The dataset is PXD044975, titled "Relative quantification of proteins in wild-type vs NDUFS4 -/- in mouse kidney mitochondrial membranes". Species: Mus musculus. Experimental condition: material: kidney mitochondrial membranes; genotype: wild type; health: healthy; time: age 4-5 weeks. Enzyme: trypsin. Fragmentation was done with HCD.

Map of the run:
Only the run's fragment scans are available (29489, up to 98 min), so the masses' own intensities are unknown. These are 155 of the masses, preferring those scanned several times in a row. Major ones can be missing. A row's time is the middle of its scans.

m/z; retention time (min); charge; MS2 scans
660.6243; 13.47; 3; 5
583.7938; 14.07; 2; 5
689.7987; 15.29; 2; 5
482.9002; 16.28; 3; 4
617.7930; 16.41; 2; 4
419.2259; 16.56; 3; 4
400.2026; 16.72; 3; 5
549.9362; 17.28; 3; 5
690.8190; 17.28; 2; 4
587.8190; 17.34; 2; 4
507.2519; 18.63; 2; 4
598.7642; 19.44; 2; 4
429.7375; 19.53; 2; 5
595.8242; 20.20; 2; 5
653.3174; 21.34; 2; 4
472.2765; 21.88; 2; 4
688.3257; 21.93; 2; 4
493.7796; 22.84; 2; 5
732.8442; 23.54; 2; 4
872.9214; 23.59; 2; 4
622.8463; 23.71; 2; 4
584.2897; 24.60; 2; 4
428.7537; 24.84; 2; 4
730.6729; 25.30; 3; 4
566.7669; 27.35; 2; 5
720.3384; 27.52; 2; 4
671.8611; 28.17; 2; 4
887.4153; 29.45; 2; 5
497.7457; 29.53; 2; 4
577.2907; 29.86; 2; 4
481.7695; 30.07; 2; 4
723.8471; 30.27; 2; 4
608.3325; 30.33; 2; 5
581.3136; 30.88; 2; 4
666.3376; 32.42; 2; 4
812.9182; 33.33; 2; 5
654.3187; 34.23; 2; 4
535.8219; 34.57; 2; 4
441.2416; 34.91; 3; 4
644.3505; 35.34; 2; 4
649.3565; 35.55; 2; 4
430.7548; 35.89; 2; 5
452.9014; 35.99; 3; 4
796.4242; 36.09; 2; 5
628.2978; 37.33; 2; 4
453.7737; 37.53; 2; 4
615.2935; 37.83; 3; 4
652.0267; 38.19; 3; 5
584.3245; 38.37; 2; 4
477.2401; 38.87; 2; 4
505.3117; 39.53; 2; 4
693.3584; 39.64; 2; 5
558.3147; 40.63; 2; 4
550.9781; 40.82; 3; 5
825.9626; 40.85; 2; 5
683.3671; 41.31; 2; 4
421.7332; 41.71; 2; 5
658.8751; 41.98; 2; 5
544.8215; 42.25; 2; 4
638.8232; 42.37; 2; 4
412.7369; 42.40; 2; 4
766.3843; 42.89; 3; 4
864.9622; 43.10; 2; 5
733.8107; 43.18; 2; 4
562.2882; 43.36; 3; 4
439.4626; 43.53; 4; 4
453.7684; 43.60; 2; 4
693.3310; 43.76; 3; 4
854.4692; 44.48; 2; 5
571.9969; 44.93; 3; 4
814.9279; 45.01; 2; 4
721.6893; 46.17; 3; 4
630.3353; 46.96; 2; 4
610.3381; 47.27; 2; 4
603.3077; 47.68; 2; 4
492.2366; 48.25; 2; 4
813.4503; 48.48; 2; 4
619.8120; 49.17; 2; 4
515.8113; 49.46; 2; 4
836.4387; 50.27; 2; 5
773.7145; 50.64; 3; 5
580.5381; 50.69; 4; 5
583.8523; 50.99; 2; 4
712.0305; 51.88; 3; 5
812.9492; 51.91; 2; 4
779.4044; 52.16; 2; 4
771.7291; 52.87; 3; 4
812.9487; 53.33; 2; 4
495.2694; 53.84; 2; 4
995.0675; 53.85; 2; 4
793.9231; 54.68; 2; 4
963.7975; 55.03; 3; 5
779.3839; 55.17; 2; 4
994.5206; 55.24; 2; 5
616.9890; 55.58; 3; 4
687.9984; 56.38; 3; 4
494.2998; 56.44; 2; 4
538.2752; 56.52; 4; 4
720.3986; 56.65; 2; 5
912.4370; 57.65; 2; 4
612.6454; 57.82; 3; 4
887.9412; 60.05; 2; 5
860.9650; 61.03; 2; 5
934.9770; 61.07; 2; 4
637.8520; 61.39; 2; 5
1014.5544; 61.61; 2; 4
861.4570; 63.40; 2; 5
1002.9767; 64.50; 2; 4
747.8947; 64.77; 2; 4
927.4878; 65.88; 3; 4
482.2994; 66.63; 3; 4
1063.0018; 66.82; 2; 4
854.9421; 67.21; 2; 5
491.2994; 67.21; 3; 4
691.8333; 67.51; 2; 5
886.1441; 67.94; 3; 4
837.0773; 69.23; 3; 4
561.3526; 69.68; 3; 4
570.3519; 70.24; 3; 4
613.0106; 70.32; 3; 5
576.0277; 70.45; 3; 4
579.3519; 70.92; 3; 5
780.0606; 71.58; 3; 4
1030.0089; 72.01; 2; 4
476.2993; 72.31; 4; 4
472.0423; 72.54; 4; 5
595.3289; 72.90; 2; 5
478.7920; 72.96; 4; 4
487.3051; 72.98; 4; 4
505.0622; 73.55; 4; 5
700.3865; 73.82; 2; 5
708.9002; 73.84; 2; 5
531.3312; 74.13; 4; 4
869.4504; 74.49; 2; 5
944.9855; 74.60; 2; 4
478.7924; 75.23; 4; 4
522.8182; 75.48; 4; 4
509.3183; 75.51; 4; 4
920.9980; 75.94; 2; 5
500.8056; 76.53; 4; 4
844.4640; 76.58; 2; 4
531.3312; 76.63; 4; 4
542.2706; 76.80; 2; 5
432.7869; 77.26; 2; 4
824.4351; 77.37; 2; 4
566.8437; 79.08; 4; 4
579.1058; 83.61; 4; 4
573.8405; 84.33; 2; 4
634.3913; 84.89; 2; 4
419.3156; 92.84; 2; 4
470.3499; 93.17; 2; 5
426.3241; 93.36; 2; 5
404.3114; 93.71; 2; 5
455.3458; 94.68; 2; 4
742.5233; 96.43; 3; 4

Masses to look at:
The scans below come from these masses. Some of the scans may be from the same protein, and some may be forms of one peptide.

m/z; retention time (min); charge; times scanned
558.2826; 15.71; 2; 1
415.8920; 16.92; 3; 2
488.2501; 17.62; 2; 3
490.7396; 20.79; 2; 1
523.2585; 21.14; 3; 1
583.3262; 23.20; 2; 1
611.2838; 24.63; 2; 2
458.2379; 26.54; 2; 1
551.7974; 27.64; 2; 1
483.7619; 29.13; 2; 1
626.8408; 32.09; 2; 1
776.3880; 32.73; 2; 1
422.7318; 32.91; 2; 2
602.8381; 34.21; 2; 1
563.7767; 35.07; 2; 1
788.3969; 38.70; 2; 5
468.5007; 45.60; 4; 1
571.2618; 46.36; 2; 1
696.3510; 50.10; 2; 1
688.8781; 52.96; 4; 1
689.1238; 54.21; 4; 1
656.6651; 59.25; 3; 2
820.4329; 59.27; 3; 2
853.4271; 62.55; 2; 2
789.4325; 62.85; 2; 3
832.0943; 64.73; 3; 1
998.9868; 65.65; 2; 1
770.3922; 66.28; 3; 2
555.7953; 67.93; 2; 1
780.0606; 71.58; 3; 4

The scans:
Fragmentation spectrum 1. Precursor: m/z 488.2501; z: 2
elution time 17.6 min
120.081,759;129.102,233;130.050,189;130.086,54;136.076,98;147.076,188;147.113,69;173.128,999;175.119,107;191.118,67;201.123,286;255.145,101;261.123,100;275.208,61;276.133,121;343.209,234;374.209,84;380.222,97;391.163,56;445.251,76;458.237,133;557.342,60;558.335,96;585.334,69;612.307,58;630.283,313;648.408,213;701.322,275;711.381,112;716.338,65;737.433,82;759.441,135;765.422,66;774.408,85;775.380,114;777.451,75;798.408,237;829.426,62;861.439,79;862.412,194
Peak annotations:
130.050,y1-NH3
147.076,y1
173.128,a2
201.123,b2
343.209,SVR internal
391.163,y3
557.342,a5
585.334,b5
612.307,y5-CH4SO
711.381,y6-CH4SO
765.422,b7-CH4SO
775.380,y6
798.408,y7-CH4SO
829.426,b7
862.412,y7
Top candidate: ISVREPM[Oxidation]Q, probability 0.98

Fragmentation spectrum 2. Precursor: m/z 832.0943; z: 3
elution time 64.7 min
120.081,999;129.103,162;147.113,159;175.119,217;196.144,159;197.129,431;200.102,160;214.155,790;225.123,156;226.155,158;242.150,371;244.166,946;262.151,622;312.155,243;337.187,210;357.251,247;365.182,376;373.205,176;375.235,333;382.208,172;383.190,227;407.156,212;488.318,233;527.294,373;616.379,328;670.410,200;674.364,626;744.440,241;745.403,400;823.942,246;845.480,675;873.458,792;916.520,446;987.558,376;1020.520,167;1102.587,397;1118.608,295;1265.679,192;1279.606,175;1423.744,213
Peak annotations:
120.081,imm(F)
175.119,y1
200.102,AQ internal
214.155,QL-CO internal
242.150,QL internal
262.151,y2
373.205,b7²⁺
375.235,y3
407.156,FGSD internal
488.318,y4
527.294,b5
616.379,y5
674.364,b6
744.440,y6
745.403,b7
845.480,y7
873.458,b8
916.520,y8
987.558,y9
1020.520,b9
1102.587,y10
1279.606,b12
Top candidate: REVAAFAQFGSDLDAATQQLLSR, probability 0.99

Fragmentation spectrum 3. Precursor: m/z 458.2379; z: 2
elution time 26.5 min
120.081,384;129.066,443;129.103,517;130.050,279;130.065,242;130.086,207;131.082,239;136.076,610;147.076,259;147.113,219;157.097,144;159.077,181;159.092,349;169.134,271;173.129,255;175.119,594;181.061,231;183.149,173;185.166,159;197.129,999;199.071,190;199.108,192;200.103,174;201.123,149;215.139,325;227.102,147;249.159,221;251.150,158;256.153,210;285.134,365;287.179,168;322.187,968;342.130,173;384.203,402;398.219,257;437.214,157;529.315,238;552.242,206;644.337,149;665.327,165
Peak annotations: none
Top candidate: no peptide assigned

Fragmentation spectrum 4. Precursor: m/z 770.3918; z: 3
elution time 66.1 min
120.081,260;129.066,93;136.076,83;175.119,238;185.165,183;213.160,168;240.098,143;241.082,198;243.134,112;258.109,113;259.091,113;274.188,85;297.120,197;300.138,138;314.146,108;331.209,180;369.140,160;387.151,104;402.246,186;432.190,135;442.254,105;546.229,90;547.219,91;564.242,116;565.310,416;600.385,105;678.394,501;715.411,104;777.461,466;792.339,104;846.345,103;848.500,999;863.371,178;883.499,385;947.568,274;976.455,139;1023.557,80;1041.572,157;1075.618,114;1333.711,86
Peak annotations:
129.066,AG internal
136.076,imm(Y)
175.119,y1
185.165,VI-CO internal
213.160,VI internal
240.098,EQ-H2O internal
241.082,EE-H2O internal
243.134,IE internal
258.109,EQ internal
259.091,EE internal
274.188,y2
297.120,b3-NH3
300.138,PMA internal
314.146,b3
331.209,y3
369.140,EEQ-H2O internal
387.151,EEQ internal
402.246,y4
546.229,b5-H2O
547.219,b5-NH3
564.242,b5
565.310,y5
678.394,y6
777.461,y7
792.339,b7
846.345,b8-NH3
848.500,y8
863.371,b8
947.568,y9
976.455,b9
1075.618,y10
1333.711,y12
Top candidate: QGQYSPMAIEEQVAVIYAGVR, probability 0.99

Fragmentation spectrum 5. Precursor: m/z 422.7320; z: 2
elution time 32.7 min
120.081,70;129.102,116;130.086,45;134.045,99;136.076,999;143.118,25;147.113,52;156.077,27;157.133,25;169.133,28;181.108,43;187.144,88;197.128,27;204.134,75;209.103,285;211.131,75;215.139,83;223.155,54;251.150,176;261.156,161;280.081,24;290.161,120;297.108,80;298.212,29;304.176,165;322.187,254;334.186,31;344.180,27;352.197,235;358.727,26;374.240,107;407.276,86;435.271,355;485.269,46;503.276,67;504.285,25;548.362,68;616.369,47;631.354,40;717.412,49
Peak annotations:
134.045,y1
136.076,imm(Y)
181.108,a2
209.103,b2
297.108,y2
298.212,ALI internal
304.176,b3-H2O
322.187,b3
407.276,a4
435.271,b4
Top candidate: HALIIYD, probability 0.95

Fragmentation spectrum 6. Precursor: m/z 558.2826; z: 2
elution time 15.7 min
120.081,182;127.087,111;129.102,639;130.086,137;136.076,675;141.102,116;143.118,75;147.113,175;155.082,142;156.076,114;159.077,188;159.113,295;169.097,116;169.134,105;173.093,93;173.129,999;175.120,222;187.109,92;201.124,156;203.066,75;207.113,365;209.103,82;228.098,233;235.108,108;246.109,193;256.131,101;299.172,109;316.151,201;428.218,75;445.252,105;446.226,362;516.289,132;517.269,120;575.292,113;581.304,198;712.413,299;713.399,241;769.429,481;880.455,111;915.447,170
Peak annotations:
129.102,y1-H2O
130.086,y1-NH3
147.113,y1
173.129,a2
201.124,b2
256.131,APS internal
316.151,b3
428.218,y4-H2O
446.226,y4
915.447,y9
Top candidate: TVDSPVAPSDK, probability 0.99

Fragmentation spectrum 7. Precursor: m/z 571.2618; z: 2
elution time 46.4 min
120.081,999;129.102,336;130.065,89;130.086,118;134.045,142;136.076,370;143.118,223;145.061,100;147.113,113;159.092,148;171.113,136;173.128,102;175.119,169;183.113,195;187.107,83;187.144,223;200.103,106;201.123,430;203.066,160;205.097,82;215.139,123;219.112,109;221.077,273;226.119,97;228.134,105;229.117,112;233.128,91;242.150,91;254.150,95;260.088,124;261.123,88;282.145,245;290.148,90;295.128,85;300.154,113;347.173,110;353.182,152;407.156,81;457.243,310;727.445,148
Peak annotations:
120.081,imm(F)
134.045,y1
143.118,VA-CO internal
145.061,GS internal
171.113,VA internal
200.103,AQ internal
201.123,a2
203.066,y2-H2O
205.097,FG internal
219.112,AF internal
221.077,y2
229.117,b2
242.150,VAA internal
260.088,y3-H2O
282.145,b3-H2O
290.148,AAF internal
300.154,b3
347.173,FAQ internal
353.182,b4-H2O
407.156,y4-H2O
Top candidate: EVAAFAQFGSD, probability 0.65

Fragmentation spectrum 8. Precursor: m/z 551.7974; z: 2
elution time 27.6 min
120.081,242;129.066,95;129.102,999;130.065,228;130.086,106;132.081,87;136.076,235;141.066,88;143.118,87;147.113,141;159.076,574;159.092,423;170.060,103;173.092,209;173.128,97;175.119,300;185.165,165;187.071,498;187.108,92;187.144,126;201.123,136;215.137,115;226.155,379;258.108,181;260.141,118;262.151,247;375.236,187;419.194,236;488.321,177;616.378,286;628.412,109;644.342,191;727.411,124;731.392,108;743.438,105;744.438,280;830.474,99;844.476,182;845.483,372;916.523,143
Against scan 2, this peptide measures about 1391.68 Da lighter. The peaks in common include scan 2's y1, y2, y3, y4, y5, y6, y7 and y8.
Peak annotations:
159.076,a2
175.119,y1
187.071,b2
258.108,b3
262.151,y2
375.236,y3
488.321,y4
616.378,y5
727.411,y6-NH3
744.438,y6
845.483,y7
916.523,y8
Top candidate: DAATQQLLSR, probability 0.99

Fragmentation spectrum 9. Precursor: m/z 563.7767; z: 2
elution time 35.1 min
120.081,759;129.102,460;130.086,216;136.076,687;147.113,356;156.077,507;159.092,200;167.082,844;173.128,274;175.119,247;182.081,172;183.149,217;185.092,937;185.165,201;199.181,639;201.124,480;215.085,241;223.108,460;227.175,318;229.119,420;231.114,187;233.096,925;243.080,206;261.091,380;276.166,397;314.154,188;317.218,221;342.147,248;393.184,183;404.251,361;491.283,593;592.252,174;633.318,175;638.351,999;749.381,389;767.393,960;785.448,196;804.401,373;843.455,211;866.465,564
Peak annotations:
120.081,imm(F)
129.102,y1-H2O
130.086,y1-NH3
147.113,y1
201.124,VE-CO internal
229.119,VE internal
233.096,a2
243.080,b2-H2O
261.091,b2
317.218,y3
342.147,b3-H2O
404.251,y4
491.283,y5
638.351,y6
749.381,y7-H2O
767.393,y7
866.465,y8
Top candidate: EMVEFSSGLK, probability 0.99

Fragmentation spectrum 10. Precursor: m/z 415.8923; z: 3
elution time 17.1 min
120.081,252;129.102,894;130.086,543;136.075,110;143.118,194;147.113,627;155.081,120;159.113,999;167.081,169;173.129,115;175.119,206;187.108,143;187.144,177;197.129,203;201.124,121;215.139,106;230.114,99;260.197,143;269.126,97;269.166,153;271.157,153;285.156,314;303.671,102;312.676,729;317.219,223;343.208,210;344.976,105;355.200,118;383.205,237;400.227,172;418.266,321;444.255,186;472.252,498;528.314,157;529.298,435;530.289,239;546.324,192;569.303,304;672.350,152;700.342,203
Peak annotations:
129.102,y1-H2O
130.086,y1-NH3
147.113,y1
159.113,y3²⁺
187.108,b2
201.124,y4-NH3²⁺
230.114,QT internal
260.197,y2
285.156,b5²⁺
317.219,y3
343.208,b3
383.205,REP internal
418.266,y4
444.255,a4
472.252,b4
528.314,y5-H2O
529.298,y5-NH3
530.289,y9²⁺
546.324,y5
569.303,b5
672.350,a6
700.342,b6
Top candidate: SVREPMQTGIK, probability 0.99

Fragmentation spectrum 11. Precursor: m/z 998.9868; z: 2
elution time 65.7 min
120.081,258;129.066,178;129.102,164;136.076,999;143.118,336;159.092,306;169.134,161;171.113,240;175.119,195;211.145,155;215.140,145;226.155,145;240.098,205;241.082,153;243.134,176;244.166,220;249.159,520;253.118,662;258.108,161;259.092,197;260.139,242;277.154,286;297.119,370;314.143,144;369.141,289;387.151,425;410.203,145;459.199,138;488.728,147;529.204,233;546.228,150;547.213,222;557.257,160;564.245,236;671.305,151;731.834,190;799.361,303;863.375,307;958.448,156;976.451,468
Against scan 4, this peptide measures about 312.19 Da lighter. The peaks in common include that scan's b3, b5, b8 and b9. Moved by the same mass: that scan's y5 to 253.118 (y2 here).
Peak annotations:
136.076,imm(Y)
253.118,y2
297.119,b3-NH3
314.143,b3
369.141,EEQ-H2O internal
387.151,EEQ internal
459.199,b4-H2O
546.228,b5-H2O
547.213,b5-NH3
564.245,b5
671.305,PMAIEE internal
863.375,b8
958.448,b9-H2O
976.451,b9
Top candidate: QGQYSPMAIEEQVAVIYA, probability 0.90

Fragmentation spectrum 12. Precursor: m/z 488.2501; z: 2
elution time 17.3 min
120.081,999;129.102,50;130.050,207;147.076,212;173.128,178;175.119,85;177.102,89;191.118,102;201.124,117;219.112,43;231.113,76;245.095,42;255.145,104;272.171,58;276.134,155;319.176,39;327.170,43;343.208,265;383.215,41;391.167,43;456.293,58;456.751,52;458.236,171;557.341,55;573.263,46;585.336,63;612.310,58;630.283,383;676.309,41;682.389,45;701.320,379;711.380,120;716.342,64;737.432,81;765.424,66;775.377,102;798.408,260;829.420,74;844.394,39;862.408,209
Same precursor as scan 1 and at about the same time. Recurring here: scan 1's b2, b5, b7, y1, y3, y6 and y7.
Peak annotations:
130.050,y1-NH3
147.076,y1
173.128,a2
201.124,b2
343.208,SVR internal
391.167,y3
456.293,b4
557.341,a5
585.336,b5
612.310,y5-CH4SO
676.309,y5
682.389,b6
711.380,y6-CH4SO
765.424,b7-CH4SO
775.377,y6
798.408,y7-CH4SO
829.420,b7
844.394,y7-H2O
862.408,y7
Top candidate: ISVREPM[Oxidation]Q, probability 0.99

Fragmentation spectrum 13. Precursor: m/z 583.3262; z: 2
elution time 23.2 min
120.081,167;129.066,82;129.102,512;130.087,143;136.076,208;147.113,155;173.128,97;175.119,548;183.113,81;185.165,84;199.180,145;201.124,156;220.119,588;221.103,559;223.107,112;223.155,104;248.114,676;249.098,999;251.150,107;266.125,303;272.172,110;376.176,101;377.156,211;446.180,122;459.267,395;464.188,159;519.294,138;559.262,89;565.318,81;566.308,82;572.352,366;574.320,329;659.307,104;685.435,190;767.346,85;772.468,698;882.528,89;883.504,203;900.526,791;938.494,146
Peak annotations:
173.128,SL-CO internal
175.119,y1
183.113,SL-H2O internal
201.124,SL internal
248.114,b2-H2O
249.098,b2-NH3
266.125,b2
376.176,b3-H2O
377.156,b3-NH3
459.267,y4
464.188,b4-NH3
519.294,y9²⁺
572.352,y5
574.320,precursor-H2O²⁺
685.435,y6
772.468,y7
883.504,y8-NH3
900.526,y8
Top candidate: QHQSLLGNIR, probability 0.99

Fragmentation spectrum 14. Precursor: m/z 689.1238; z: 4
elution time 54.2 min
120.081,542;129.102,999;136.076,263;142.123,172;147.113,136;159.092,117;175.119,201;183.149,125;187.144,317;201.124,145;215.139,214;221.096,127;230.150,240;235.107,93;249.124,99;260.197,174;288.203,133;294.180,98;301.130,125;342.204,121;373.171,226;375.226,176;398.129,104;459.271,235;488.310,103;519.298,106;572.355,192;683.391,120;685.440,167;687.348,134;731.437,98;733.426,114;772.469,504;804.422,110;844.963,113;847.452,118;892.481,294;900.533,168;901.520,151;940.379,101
Relative to scan 13, the neutral mass is about 1587.83 Da heavier. Shared peaks include scan 13's y1, y4, y5, y6, y7, y8 and y9²⁺.
Peak annotations:
120.081,imm(F)
175.119,y1
187.144,a2
201.124,LS internal
215.139,b2
230.150,TK internal
288.203,y2
459.271,y4
519.298,y9²⁺
572.355,y5
683.391,y12²⁺
685.440,y6
772.469,y7
804.422,y21³⁺
844.963,y15²⁺
900.533,y8
901.520,y16²⁺
Top candidate: ITKFEN[Deamidated]AFLSHVISQHQSLLGNIR, probability 0.70 or ITKFENAFLSHVISQHQSLLGNIR selected as M+1, probability 0.10

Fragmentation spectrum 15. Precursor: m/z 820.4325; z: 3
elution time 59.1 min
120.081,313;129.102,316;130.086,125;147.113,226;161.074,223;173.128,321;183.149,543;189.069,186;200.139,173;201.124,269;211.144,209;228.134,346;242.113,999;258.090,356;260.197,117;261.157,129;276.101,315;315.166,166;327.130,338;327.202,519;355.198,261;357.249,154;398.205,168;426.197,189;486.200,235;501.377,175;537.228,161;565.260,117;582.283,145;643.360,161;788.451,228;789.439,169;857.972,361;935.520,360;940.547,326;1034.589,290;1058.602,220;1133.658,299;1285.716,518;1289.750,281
Peak annotations:
120.081,imm(F)
129.102,y1-H2O
130.086,y1-NH3
147.113,y1
161.074,a2
189.069,b2
258.090,b3-H2O
260.197,y2
276.101,b3
315.166,SLN internal
327.130,PDN internal
426.197,PDNV internal
486.200,b5-NH3
501.377,y4
788.451,y7
857.972,y16²⁺
935.520,y8
1034.589,y9
1133.658,y10
1289.750,y12
Top candidate: GMSLNLEPDNVGVVVFGN[Deamidated]DKLIK, probability 0.95

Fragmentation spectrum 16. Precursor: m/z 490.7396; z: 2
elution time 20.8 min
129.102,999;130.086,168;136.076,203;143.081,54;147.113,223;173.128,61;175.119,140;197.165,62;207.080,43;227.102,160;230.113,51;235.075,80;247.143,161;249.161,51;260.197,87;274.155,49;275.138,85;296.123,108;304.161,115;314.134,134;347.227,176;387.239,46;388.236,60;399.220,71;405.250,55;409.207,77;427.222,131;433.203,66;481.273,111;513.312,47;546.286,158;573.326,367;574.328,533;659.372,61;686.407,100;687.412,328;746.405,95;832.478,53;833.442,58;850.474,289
Peak annotations:
175.119,y1
207.080,a2
235.075,b2
304.161,y2
433.203,y3
546.286,y4
659.372,y5
746.405,y6
833.442,y7
Top candidate: M[Oxidation]SSILEER, probability 0.90
Likely also present: KYLPESLK/2 at m/z 489.29, with y1 147.113, y2 260.197, y3 347.227, b3 405.250, y5 573.326, y6 686.407

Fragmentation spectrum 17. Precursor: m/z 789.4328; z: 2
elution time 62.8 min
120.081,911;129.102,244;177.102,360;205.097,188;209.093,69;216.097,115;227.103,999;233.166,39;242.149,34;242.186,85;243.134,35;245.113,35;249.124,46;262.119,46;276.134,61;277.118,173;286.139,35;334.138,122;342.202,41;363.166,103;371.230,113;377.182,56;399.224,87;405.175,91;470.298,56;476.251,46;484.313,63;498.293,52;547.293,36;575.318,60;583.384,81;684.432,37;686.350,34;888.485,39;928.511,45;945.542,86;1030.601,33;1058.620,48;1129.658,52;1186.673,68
Peak annotations:
120.081,imm(F)
177.102,GF-CO internal
205.097,GF internal
216.097,TN internal
227.103,y2-H2O
242.149,LAG internal
242.186,b2
243.134,EI internal
245.113,y2
249.124,FE-CO internal
262.119,NF internal
276.134,AGF internal
277.118,FE internal
334.138,GFE internal
342.202,EIV internal
363.166,TNF internal
371.230,b3
405.175,AGFE internal
470.298,KEIV internal
476.251,TNFL internal
484.313,b4
583.384,b5
684.432,b6
928.511,b8-NH3
945.542,b8
1058.620,b9
1129.658,b10
1186.673,b11
Top candidate: LKEIVTNFLAGFEP, probability 0.99

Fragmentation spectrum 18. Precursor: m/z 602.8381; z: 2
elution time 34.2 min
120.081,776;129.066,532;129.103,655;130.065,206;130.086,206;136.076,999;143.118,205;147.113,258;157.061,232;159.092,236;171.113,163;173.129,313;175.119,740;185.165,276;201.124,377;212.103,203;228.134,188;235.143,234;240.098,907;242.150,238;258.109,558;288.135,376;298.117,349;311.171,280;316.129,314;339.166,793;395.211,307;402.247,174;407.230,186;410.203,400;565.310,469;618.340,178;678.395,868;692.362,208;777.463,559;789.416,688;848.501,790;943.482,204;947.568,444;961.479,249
Relative to scan 4, this peptide measures about 1104.49 Da lighter. Shared peaks include that scan's y1, y4, y5, y6, y7, y8 and y9.
Peak annotations:
129.066,AG internal
136.076,imm(Y)
143.118,VA-CO internal
171.113,VA internal
175.119,y1
228.134,QV internal
240.098,b2-H2O
258.109,b2
339.166,b3-H2O
402.247,y4
410.203,b4-H2O
565.310,y5
678.395,y6
777.463,y7
848.501,y8
947.568,y9
Top candidate: EQVAVIYAGVR, probability 0.99

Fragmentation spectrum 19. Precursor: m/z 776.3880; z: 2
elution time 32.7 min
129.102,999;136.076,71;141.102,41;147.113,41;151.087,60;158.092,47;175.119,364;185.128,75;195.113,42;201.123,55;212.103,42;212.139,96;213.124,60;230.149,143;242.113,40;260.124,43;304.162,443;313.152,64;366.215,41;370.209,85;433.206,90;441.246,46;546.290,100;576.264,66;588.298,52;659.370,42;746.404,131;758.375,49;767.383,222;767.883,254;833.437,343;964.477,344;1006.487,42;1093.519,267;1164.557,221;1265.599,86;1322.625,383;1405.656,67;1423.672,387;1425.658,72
Compared with scan 16, the neutral mass is about 571.30 Da heavier. Recurring here: that scan's y1, y2, y3, y4, y5, y6 and y7.
Peak annotations:
158.092,y1-NH3
175.119,y1
201.123,SI internal
212.139,b2-H2O
213.124,b2-NH3
230.149,b2
242.113,TGT-H2O internal
260.124,TGT internal
304.162,y2
370.209,b4-H2O
433.206,y3
441.246,b5-H2O
546.290,y4
588.298,b6
659.370,y5
746.404,y6
767.383,precursor-H2O²⁺
767.883,precursor-H2O²⁺ M+1
833.437,y7
964.477,y8
1006.487,b10
1093.519,y9
1164.557,y10
1265.599,y11
1322.625,y12
1405.656,y13-H2O
1423.672,y13
Top candidate: KTGTAEMSSILEER, probability 0.99

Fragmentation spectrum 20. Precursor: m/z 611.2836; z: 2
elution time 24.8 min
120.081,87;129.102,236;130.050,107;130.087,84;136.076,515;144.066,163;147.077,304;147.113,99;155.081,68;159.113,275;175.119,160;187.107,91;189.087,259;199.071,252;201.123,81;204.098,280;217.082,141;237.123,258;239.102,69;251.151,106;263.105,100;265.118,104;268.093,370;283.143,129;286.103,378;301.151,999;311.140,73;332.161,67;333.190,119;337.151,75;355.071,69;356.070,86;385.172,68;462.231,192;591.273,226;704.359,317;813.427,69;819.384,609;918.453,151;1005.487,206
Peak annotations:
175.119,y1
189.087,a2
199.071,b2-H2O
217.082,b2
286.103,b3-H2O
333.190,y3
385.172,b4-H2O
462.231,y4
591.273,y5
704.359,y6
819.384,y7
918.453,y8
1005.487,y9
Top candidate: DTSVDLEETGR, probability 0.99

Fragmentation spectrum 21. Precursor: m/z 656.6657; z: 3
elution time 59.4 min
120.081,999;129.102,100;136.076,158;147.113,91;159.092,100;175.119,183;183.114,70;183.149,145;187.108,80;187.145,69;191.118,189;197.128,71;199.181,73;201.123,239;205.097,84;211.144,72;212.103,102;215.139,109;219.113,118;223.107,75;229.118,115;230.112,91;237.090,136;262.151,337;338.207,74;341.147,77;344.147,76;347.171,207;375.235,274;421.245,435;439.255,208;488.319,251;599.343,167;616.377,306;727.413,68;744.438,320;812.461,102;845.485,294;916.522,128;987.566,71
Compared with scan 2, the neutral mass is about 526.29 Da lighter. Recurring here: scan 2's y2, y3, y4, y5, y6, y7, y8 and y9. Shifted by that mass: scan 2's b7 to 219.113 (b2 here), b8 to 347.171 (b3 here).
Peak annotations:
120.081,imm(F)
175.119,y1
183.114,LS-H2O internal
191.118,a2
201.123,LS internal
205.097,FG internal
212.103,TQ-H2O internal
219.113,b2
229.118,DL internal
230.112,TQ internal
262.151,y2
344.147,DLD internal
347.171,b3
375.235,y3
488.319,y4
616.377,y5
727.413,y6-NH3
744.438,y6
845.485,y7
916.522,y8
987.566,y9
Top candidate: FAQFGSDLDAATQQLLSR, probability 0.99

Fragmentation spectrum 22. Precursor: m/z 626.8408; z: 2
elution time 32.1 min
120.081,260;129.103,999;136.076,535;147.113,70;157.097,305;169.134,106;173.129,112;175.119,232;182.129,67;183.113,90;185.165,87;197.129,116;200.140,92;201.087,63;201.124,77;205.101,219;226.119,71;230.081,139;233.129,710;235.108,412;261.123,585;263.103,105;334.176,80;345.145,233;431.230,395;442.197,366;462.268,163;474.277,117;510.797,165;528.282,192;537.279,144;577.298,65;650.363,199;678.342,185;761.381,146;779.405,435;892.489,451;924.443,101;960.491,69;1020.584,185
Peak annotations:
136.076,imm(Y)
175.119,y1
205.101,a2
474.277,b4
510.797,y8²⁺
537.279,y4
650.363,y5
779.405,y6
892.489,y7
1020.584,y8
Top candidate: TMKLELAQYR, probability 0.99

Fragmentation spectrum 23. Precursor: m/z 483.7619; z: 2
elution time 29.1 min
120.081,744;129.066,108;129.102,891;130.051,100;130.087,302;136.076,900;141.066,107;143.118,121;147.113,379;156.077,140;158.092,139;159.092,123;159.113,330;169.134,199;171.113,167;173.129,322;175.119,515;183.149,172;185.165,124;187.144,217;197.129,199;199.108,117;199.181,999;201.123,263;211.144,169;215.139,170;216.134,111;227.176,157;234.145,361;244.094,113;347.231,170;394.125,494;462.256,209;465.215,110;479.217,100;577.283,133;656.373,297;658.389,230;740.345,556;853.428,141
Peak annotations:
129.102,y1-H2O
130.087,y1-NH3
136.076,imm(Y)
147.113,y1
199.181,a2
216.134,y2-H2O
227.176,b2
234.145,y2
347.231,y3
394.125,YDD internal
462.256,y4
577.283,y5
740.345,y6
853.428,y7
Top candidate: IIYDDLSK, probability 0.99

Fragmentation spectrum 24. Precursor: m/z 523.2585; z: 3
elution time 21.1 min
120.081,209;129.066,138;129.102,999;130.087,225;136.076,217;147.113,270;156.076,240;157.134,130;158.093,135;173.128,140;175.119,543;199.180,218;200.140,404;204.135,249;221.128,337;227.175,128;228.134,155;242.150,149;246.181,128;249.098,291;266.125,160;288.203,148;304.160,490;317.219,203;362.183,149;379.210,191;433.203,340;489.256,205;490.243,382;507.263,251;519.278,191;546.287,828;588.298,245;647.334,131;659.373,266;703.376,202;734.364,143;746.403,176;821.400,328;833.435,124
Relative to scan 19, this peptide measures about 15.99 Da heavier. Recurring here: scan 19's b6, y1, y2, y3, y4, y5, y6 and y7.
Peak annotations:
158.093,y1-NH3
175.119,y1
221.128,b5-H2O²⁺
304.160,y2
433.203,y3
546.287,y4
588.298,b6
659.373,y5
746.403,y6
833.435,y7
Top candidate: KTGTAEM[Oxidation]SSILEER, probability 0.99

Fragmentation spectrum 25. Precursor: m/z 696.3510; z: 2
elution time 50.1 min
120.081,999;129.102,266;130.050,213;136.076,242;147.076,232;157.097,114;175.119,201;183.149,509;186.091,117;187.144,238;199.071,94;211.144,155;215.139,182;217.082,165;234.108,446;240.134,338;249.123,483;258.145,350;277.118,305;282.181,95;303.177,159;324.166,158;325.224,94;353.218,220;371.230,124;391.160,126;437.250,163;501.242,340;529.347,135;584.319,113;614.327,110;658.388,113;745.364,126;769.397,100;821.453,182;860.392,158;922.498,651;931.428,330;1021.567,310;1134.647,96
Peak annotations:
120.081,imm(F)
130.050,y1-NH3
147.076,y1
217.082,y2-NH3
234.108,y2
249.123,a2
277.118,b2
324.166,SHV internal
391.160,b3
437.250,LSHV internal
Top candidate: FENAFLSHVISQ, probability 0.55

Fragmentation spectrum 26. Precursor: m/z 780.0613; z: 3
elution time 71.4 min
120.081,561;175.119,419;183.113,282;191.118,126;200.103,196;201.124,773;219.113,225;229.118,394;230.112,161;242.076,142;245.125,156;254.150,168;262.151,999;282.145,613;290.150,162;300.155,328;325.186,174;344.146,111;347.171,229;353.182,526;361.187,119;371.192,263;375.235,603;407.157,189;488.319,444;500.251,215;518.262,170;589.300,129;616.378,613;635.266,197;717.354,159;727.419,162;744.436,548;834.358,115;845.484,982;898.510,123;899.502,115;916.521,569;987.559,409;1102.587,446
Against scan 2, the neutral mass is about 156.10 Da lighter. Recurring here: scan 2's y3, y4, y5, y6, y7, y8, y9 and y10. Shifted by that mass: that scan's b5 to 371.192 (b4 here), b6 to 518.262 (b5 here), b7 to 589.300 (b6 here), b8 to 717.354 (b7 here).
Peak annotations:
120.081,imm(F)
175.119,y1
191.118,AF-CO internal
200.103,AQ internal
201.124,a2
219.113,AF internal
229.118,b2
230.112,TQ internal
245.125,y2-NH3
262.151,y2
282.145,b3-H2O
290.150,AAF internal
300.155,b3
344.146,DLD internal
347.171,FAQ internal
353.182,b4-H2O
361.187,AAFA internal
371.192,b4
375.235,y3
407.157,FGSD internal
488.319,y4
500.251,b5-H2O
518.262,b5
589.300,b6
616.378,y5
717.354,b7
744.436,y6
845.484,y7
898.510,y8-H2O
899.502,y8-NH3
916.521,y8
987.559,y9
1102.587,y10
Top candidate: EVAAFAQFGSDLDAATQQLLSR, probability 0.99

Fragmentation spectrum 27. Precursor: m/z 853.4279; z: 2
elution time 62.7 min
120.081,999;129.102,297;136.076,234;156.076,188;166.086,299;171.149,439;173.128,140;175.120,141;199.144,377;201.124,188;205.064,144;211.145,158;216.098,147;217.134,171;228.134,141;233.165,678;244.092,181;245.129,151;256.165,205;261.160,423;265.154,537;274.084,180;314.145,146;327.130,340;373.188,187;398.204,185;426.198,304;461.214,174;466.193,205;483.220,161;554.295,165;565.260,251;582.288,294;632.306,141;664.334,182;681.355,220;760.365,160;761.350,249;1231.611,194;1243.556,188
Peak annotations:
120.081,imm(F)
166.086,y1
205.064,b2
256.165,VGV internal
265.154,y2
274.084,b3-H2O
327.130,PDN internal
426.198,PDNV internal
483.220,PDNVG internal
582.288,PDNVGV internal
632.306,b6
761.350,b7
1243.556,b12
Top candidate: GM[Oxidation]SLNLEPDNVGVVVF, probability 0.85

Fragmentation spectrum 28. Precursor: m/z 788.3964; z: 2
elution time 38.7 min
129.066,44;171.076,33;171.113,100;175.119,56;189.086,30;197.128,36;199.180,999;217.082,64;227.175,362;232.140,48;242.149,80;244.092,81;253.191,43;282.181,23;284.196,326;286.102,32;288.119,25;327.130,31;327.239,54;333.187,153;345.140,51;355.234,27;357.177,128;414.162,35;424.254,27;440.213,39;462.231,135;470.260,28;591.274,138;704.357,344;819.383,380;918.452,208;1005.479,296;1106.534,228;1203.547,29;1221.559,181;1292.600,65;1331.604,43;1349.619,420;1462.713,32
Relative to scan 20, this peptide measures about 354.23 Da heavier. Shared peaks include scan 20's y1, y3, y4, y5, y6, y7, y8 and y9.
Peak annotations:
129.066,GA internal
171.076,TS-H2O internal
171.113,LG internal
175.119,y1
189.086,TS internal
199.180,a2
217.082,DT internal
227.175,b2
232.140,y2
242.149,LGA internal
244.092,GAD internal
284.196,b3
288.119,ADT internal
327.239,a4
333.187,y3
345.140,GADT internal
355.234,b4
357.177,LGAD internal
462.231,y4
470.260,b5
591.274,y5
704.357,y6
819.383,y7
918.452,y8
1005.479,y9
1106.534,y10
1203.547,y11-H2O
1221.559,y11
1292.600,y12
1331.604,y13-H2O
1349.619,y13
1462.713,y14
Top candidate: ILGADTSVDLEETGR, probability 0.99

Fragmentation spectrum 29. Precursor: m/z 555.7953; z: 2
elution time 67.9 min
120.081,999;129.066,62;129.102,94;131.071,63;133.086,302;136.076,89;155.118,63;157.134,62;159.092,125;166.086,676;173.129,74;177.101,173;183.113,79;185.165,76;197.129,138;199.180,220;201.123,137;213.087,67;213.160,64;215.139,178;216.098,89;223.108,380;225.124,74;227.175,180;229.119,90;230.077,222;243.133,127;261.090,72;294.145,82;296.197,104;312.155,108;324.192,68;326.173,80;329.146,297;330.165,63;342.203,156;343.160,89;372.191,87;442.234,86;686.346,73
Peak annotations:
120.081,imm(F)
129.066,AG internal
166.086,y1
173.129,VT-CO internal
183.113,VT-H2O internal
185.165,IV-CO internal
201.123,VT internal
213.160,IV internal
215.139,a2
216.098,TN internal
223.108,y2
225.124,b2-H2O
243.133,b2
294.145,y3
324.192,b3-H2O
342.203,b3
686.346,b6-H2O
Top candidate: EIVTNFLAGF, probability 0.99

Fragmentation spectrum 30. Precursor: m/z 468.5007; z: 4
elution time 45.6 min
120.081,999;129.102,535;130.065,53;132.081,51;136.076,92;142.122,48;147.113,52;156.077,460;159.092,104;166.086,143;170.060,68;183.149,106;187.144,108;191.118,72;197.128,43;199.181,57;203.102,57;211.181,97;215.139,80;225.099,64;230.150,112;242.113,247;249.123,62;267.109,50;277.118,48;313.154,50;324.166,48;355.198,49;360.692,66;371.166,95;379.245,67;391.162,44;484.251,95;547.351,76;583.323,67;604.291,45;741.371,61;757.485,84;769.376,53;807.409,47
Peak annotations:
120.081,imm(F)
156.077,y1
187.144,a2
197.128,b2-H2O
215.139,b2
225.099,SH internal
230.150,TK internal
249.123,FE-CO internal
267.109,y2-NH3
277.118,FE internal
324.166,SHV internal
360.692,y6²⁺
371.166,y3
391.162,FEN internal
484.251,y4
583.323,y5
807.409,y7
Top candidate: ITKFENAFLSHVISQH, probability 0.90

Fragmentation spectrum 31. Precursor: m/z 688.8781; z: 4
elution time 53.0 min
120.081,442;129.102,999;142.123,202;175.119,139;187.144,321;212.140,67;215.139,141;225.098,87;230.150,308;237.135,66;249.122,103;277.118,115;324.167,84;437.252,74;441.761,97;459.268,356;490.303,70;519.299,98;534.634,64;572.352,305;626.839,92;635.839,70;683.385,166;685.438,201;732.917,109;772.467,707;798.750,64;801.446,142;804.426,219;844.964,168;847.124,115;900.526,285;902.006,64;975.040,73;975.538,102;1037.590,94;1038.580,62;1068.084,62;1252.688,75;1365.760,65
Against scan 30, the neutral mass is about 881.51 Da heavier. Shared peaks include that scan's b2. Shifted by that mass, divided by the ion's charge: that scan's y1 to 1037.590 (y9 here), y3 to 1252.688 (y11 here), y4 to 1365.760 (y12 here), y6²⁺ to 801.446 (y14²⁺ here).
Peak annotations:
120.081,imm(F)
175.119,y1
187.144,a2
212.140,TK-H2O internal
215.139,b2
225.098,SH internal
230.150,TK internal
237.135,HV internal
249.122,FE-CO internal
277.118,FE internal
324.167,SHV internal
437.252,LSHV internal
441.761,y8-H2O²⁺
459.268,y4
490.303,b4
519.299,y9²⁺
534.634,y14³⁺
572.352,y5
626.839,y11²⁺
635.839,b11-H2O²⁺
683.385,y12²⁺
685.438,y6
732.917,y13²⁺
772.467,y7
801.446,y14²⁺
804.426,b7
844.964,y15²⁺
900.526,y8
975.040,y17²⁺
975.538,y17²⁺ M+1
1037.590,y9
1252.688,y11
1365.760,y12
Top candidate: ITKFENAFLSHVISQHQSLLGNIR, probability 0.99

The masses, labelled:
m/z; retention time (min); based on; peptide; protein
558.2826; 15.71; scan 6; TVDSPVAPSDK; Pitrm1
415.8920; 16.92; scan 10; SVREPMQTGIK; Atp5f1a
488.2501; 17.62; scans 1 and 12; ISVREPM[Oxidation]Q; Atp5f1a
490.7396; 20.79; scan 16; M[Oxidation]SSILEER; Atp5f1a
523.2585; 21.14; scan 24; KTGTAEM[Oxidation]SSILEER; Atp5f1a
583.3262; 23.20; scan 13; QHQSLLGNIR; Atp5f1a
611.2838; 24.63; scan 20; DTSVDLEETGR; Atp5f1a
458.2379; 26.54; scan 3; unknown; -
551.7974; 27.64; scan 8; DAATQQLLSR; Atp5f1a
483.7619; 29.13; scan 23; IIYDDLSK; Atp5f1a
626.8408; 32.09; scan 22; TMKLELAQYR; Atp5f1a
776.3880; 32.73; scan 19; KTGTAEMSSILEER; Atp5f1a
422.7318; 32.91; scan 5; HALIIYD; Atp5f1a
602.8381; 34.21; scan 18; EQVAVIYAGVR; Atp5f1a
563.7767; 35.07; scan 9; EMVEFSSGLK; Atp5f1a
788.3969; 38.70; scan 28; ILGADTSVDLEETGR; Atp5f1a
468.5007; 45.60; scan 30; ITKFENAFLSHVISQH; Atp5f1a
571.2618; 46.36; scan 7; EVAAFAQFGSD (uncertain); Atp5f1a, if the peptide is right
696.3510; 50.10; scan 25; FENAFLSHVISQ (uncertain); Atp5f1a, if the peptide is right
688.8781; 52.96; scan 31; ITKFENAFLSHVISQHQSLLGNIR; Atp5f1a
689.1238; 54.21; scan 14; ITKFEN[Deamidated]AFLSHVISQHQSLLGNIR (uncertain); Atp5f1a, if the peptide is right
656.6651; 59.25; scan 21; FAQFGSDLDAATQQLLSR; Atp5f1a
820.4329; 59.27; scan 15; GMSLNLEPDNVGVVVFGN[Deamidated]DKLIK; Atp5f1a
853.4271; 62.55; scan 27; GM[Oxidation]SLNLEPDNVGVVVF; Atp5f1a
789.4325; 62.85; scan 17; LKEIVTNFLAGFEP; Atp5f1a
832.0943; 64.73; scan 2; REVAAFAQFGSDLDAATQQLLSR; Atp5f1a
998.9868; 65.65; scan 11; QGQYSPMAIEEQVAVIYA; Atp5f1a
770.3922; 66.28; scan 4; QGQYSPMAIEEQVAVIYAGVR; Atp5f1a
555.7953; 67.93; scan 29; EIVTNFLAGF; Atp5f1a
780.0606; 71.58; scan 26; EVAAFAQFGSDLDAATQQLLSR; Atp5f1a

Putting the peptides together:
- Scans 1, 2, 4, 5, 8, 9, 10, 11, 12, 13, 15, 16, 17, 18, 19, 20, 21, 22, 23, 24, 26, 27, 28, 29, 30 and 31: 24 peptides of ATP synthase F(1) complex subunit alpha, mitochondrial (Atp5f1a, Q03265). These scans cover residues 45-73, 94-126, 183-194, 306-316, 432-463, 473-493, 504-527 and 540-553 of its 553 residues. Scans 7, 14 and 25 may belong here too.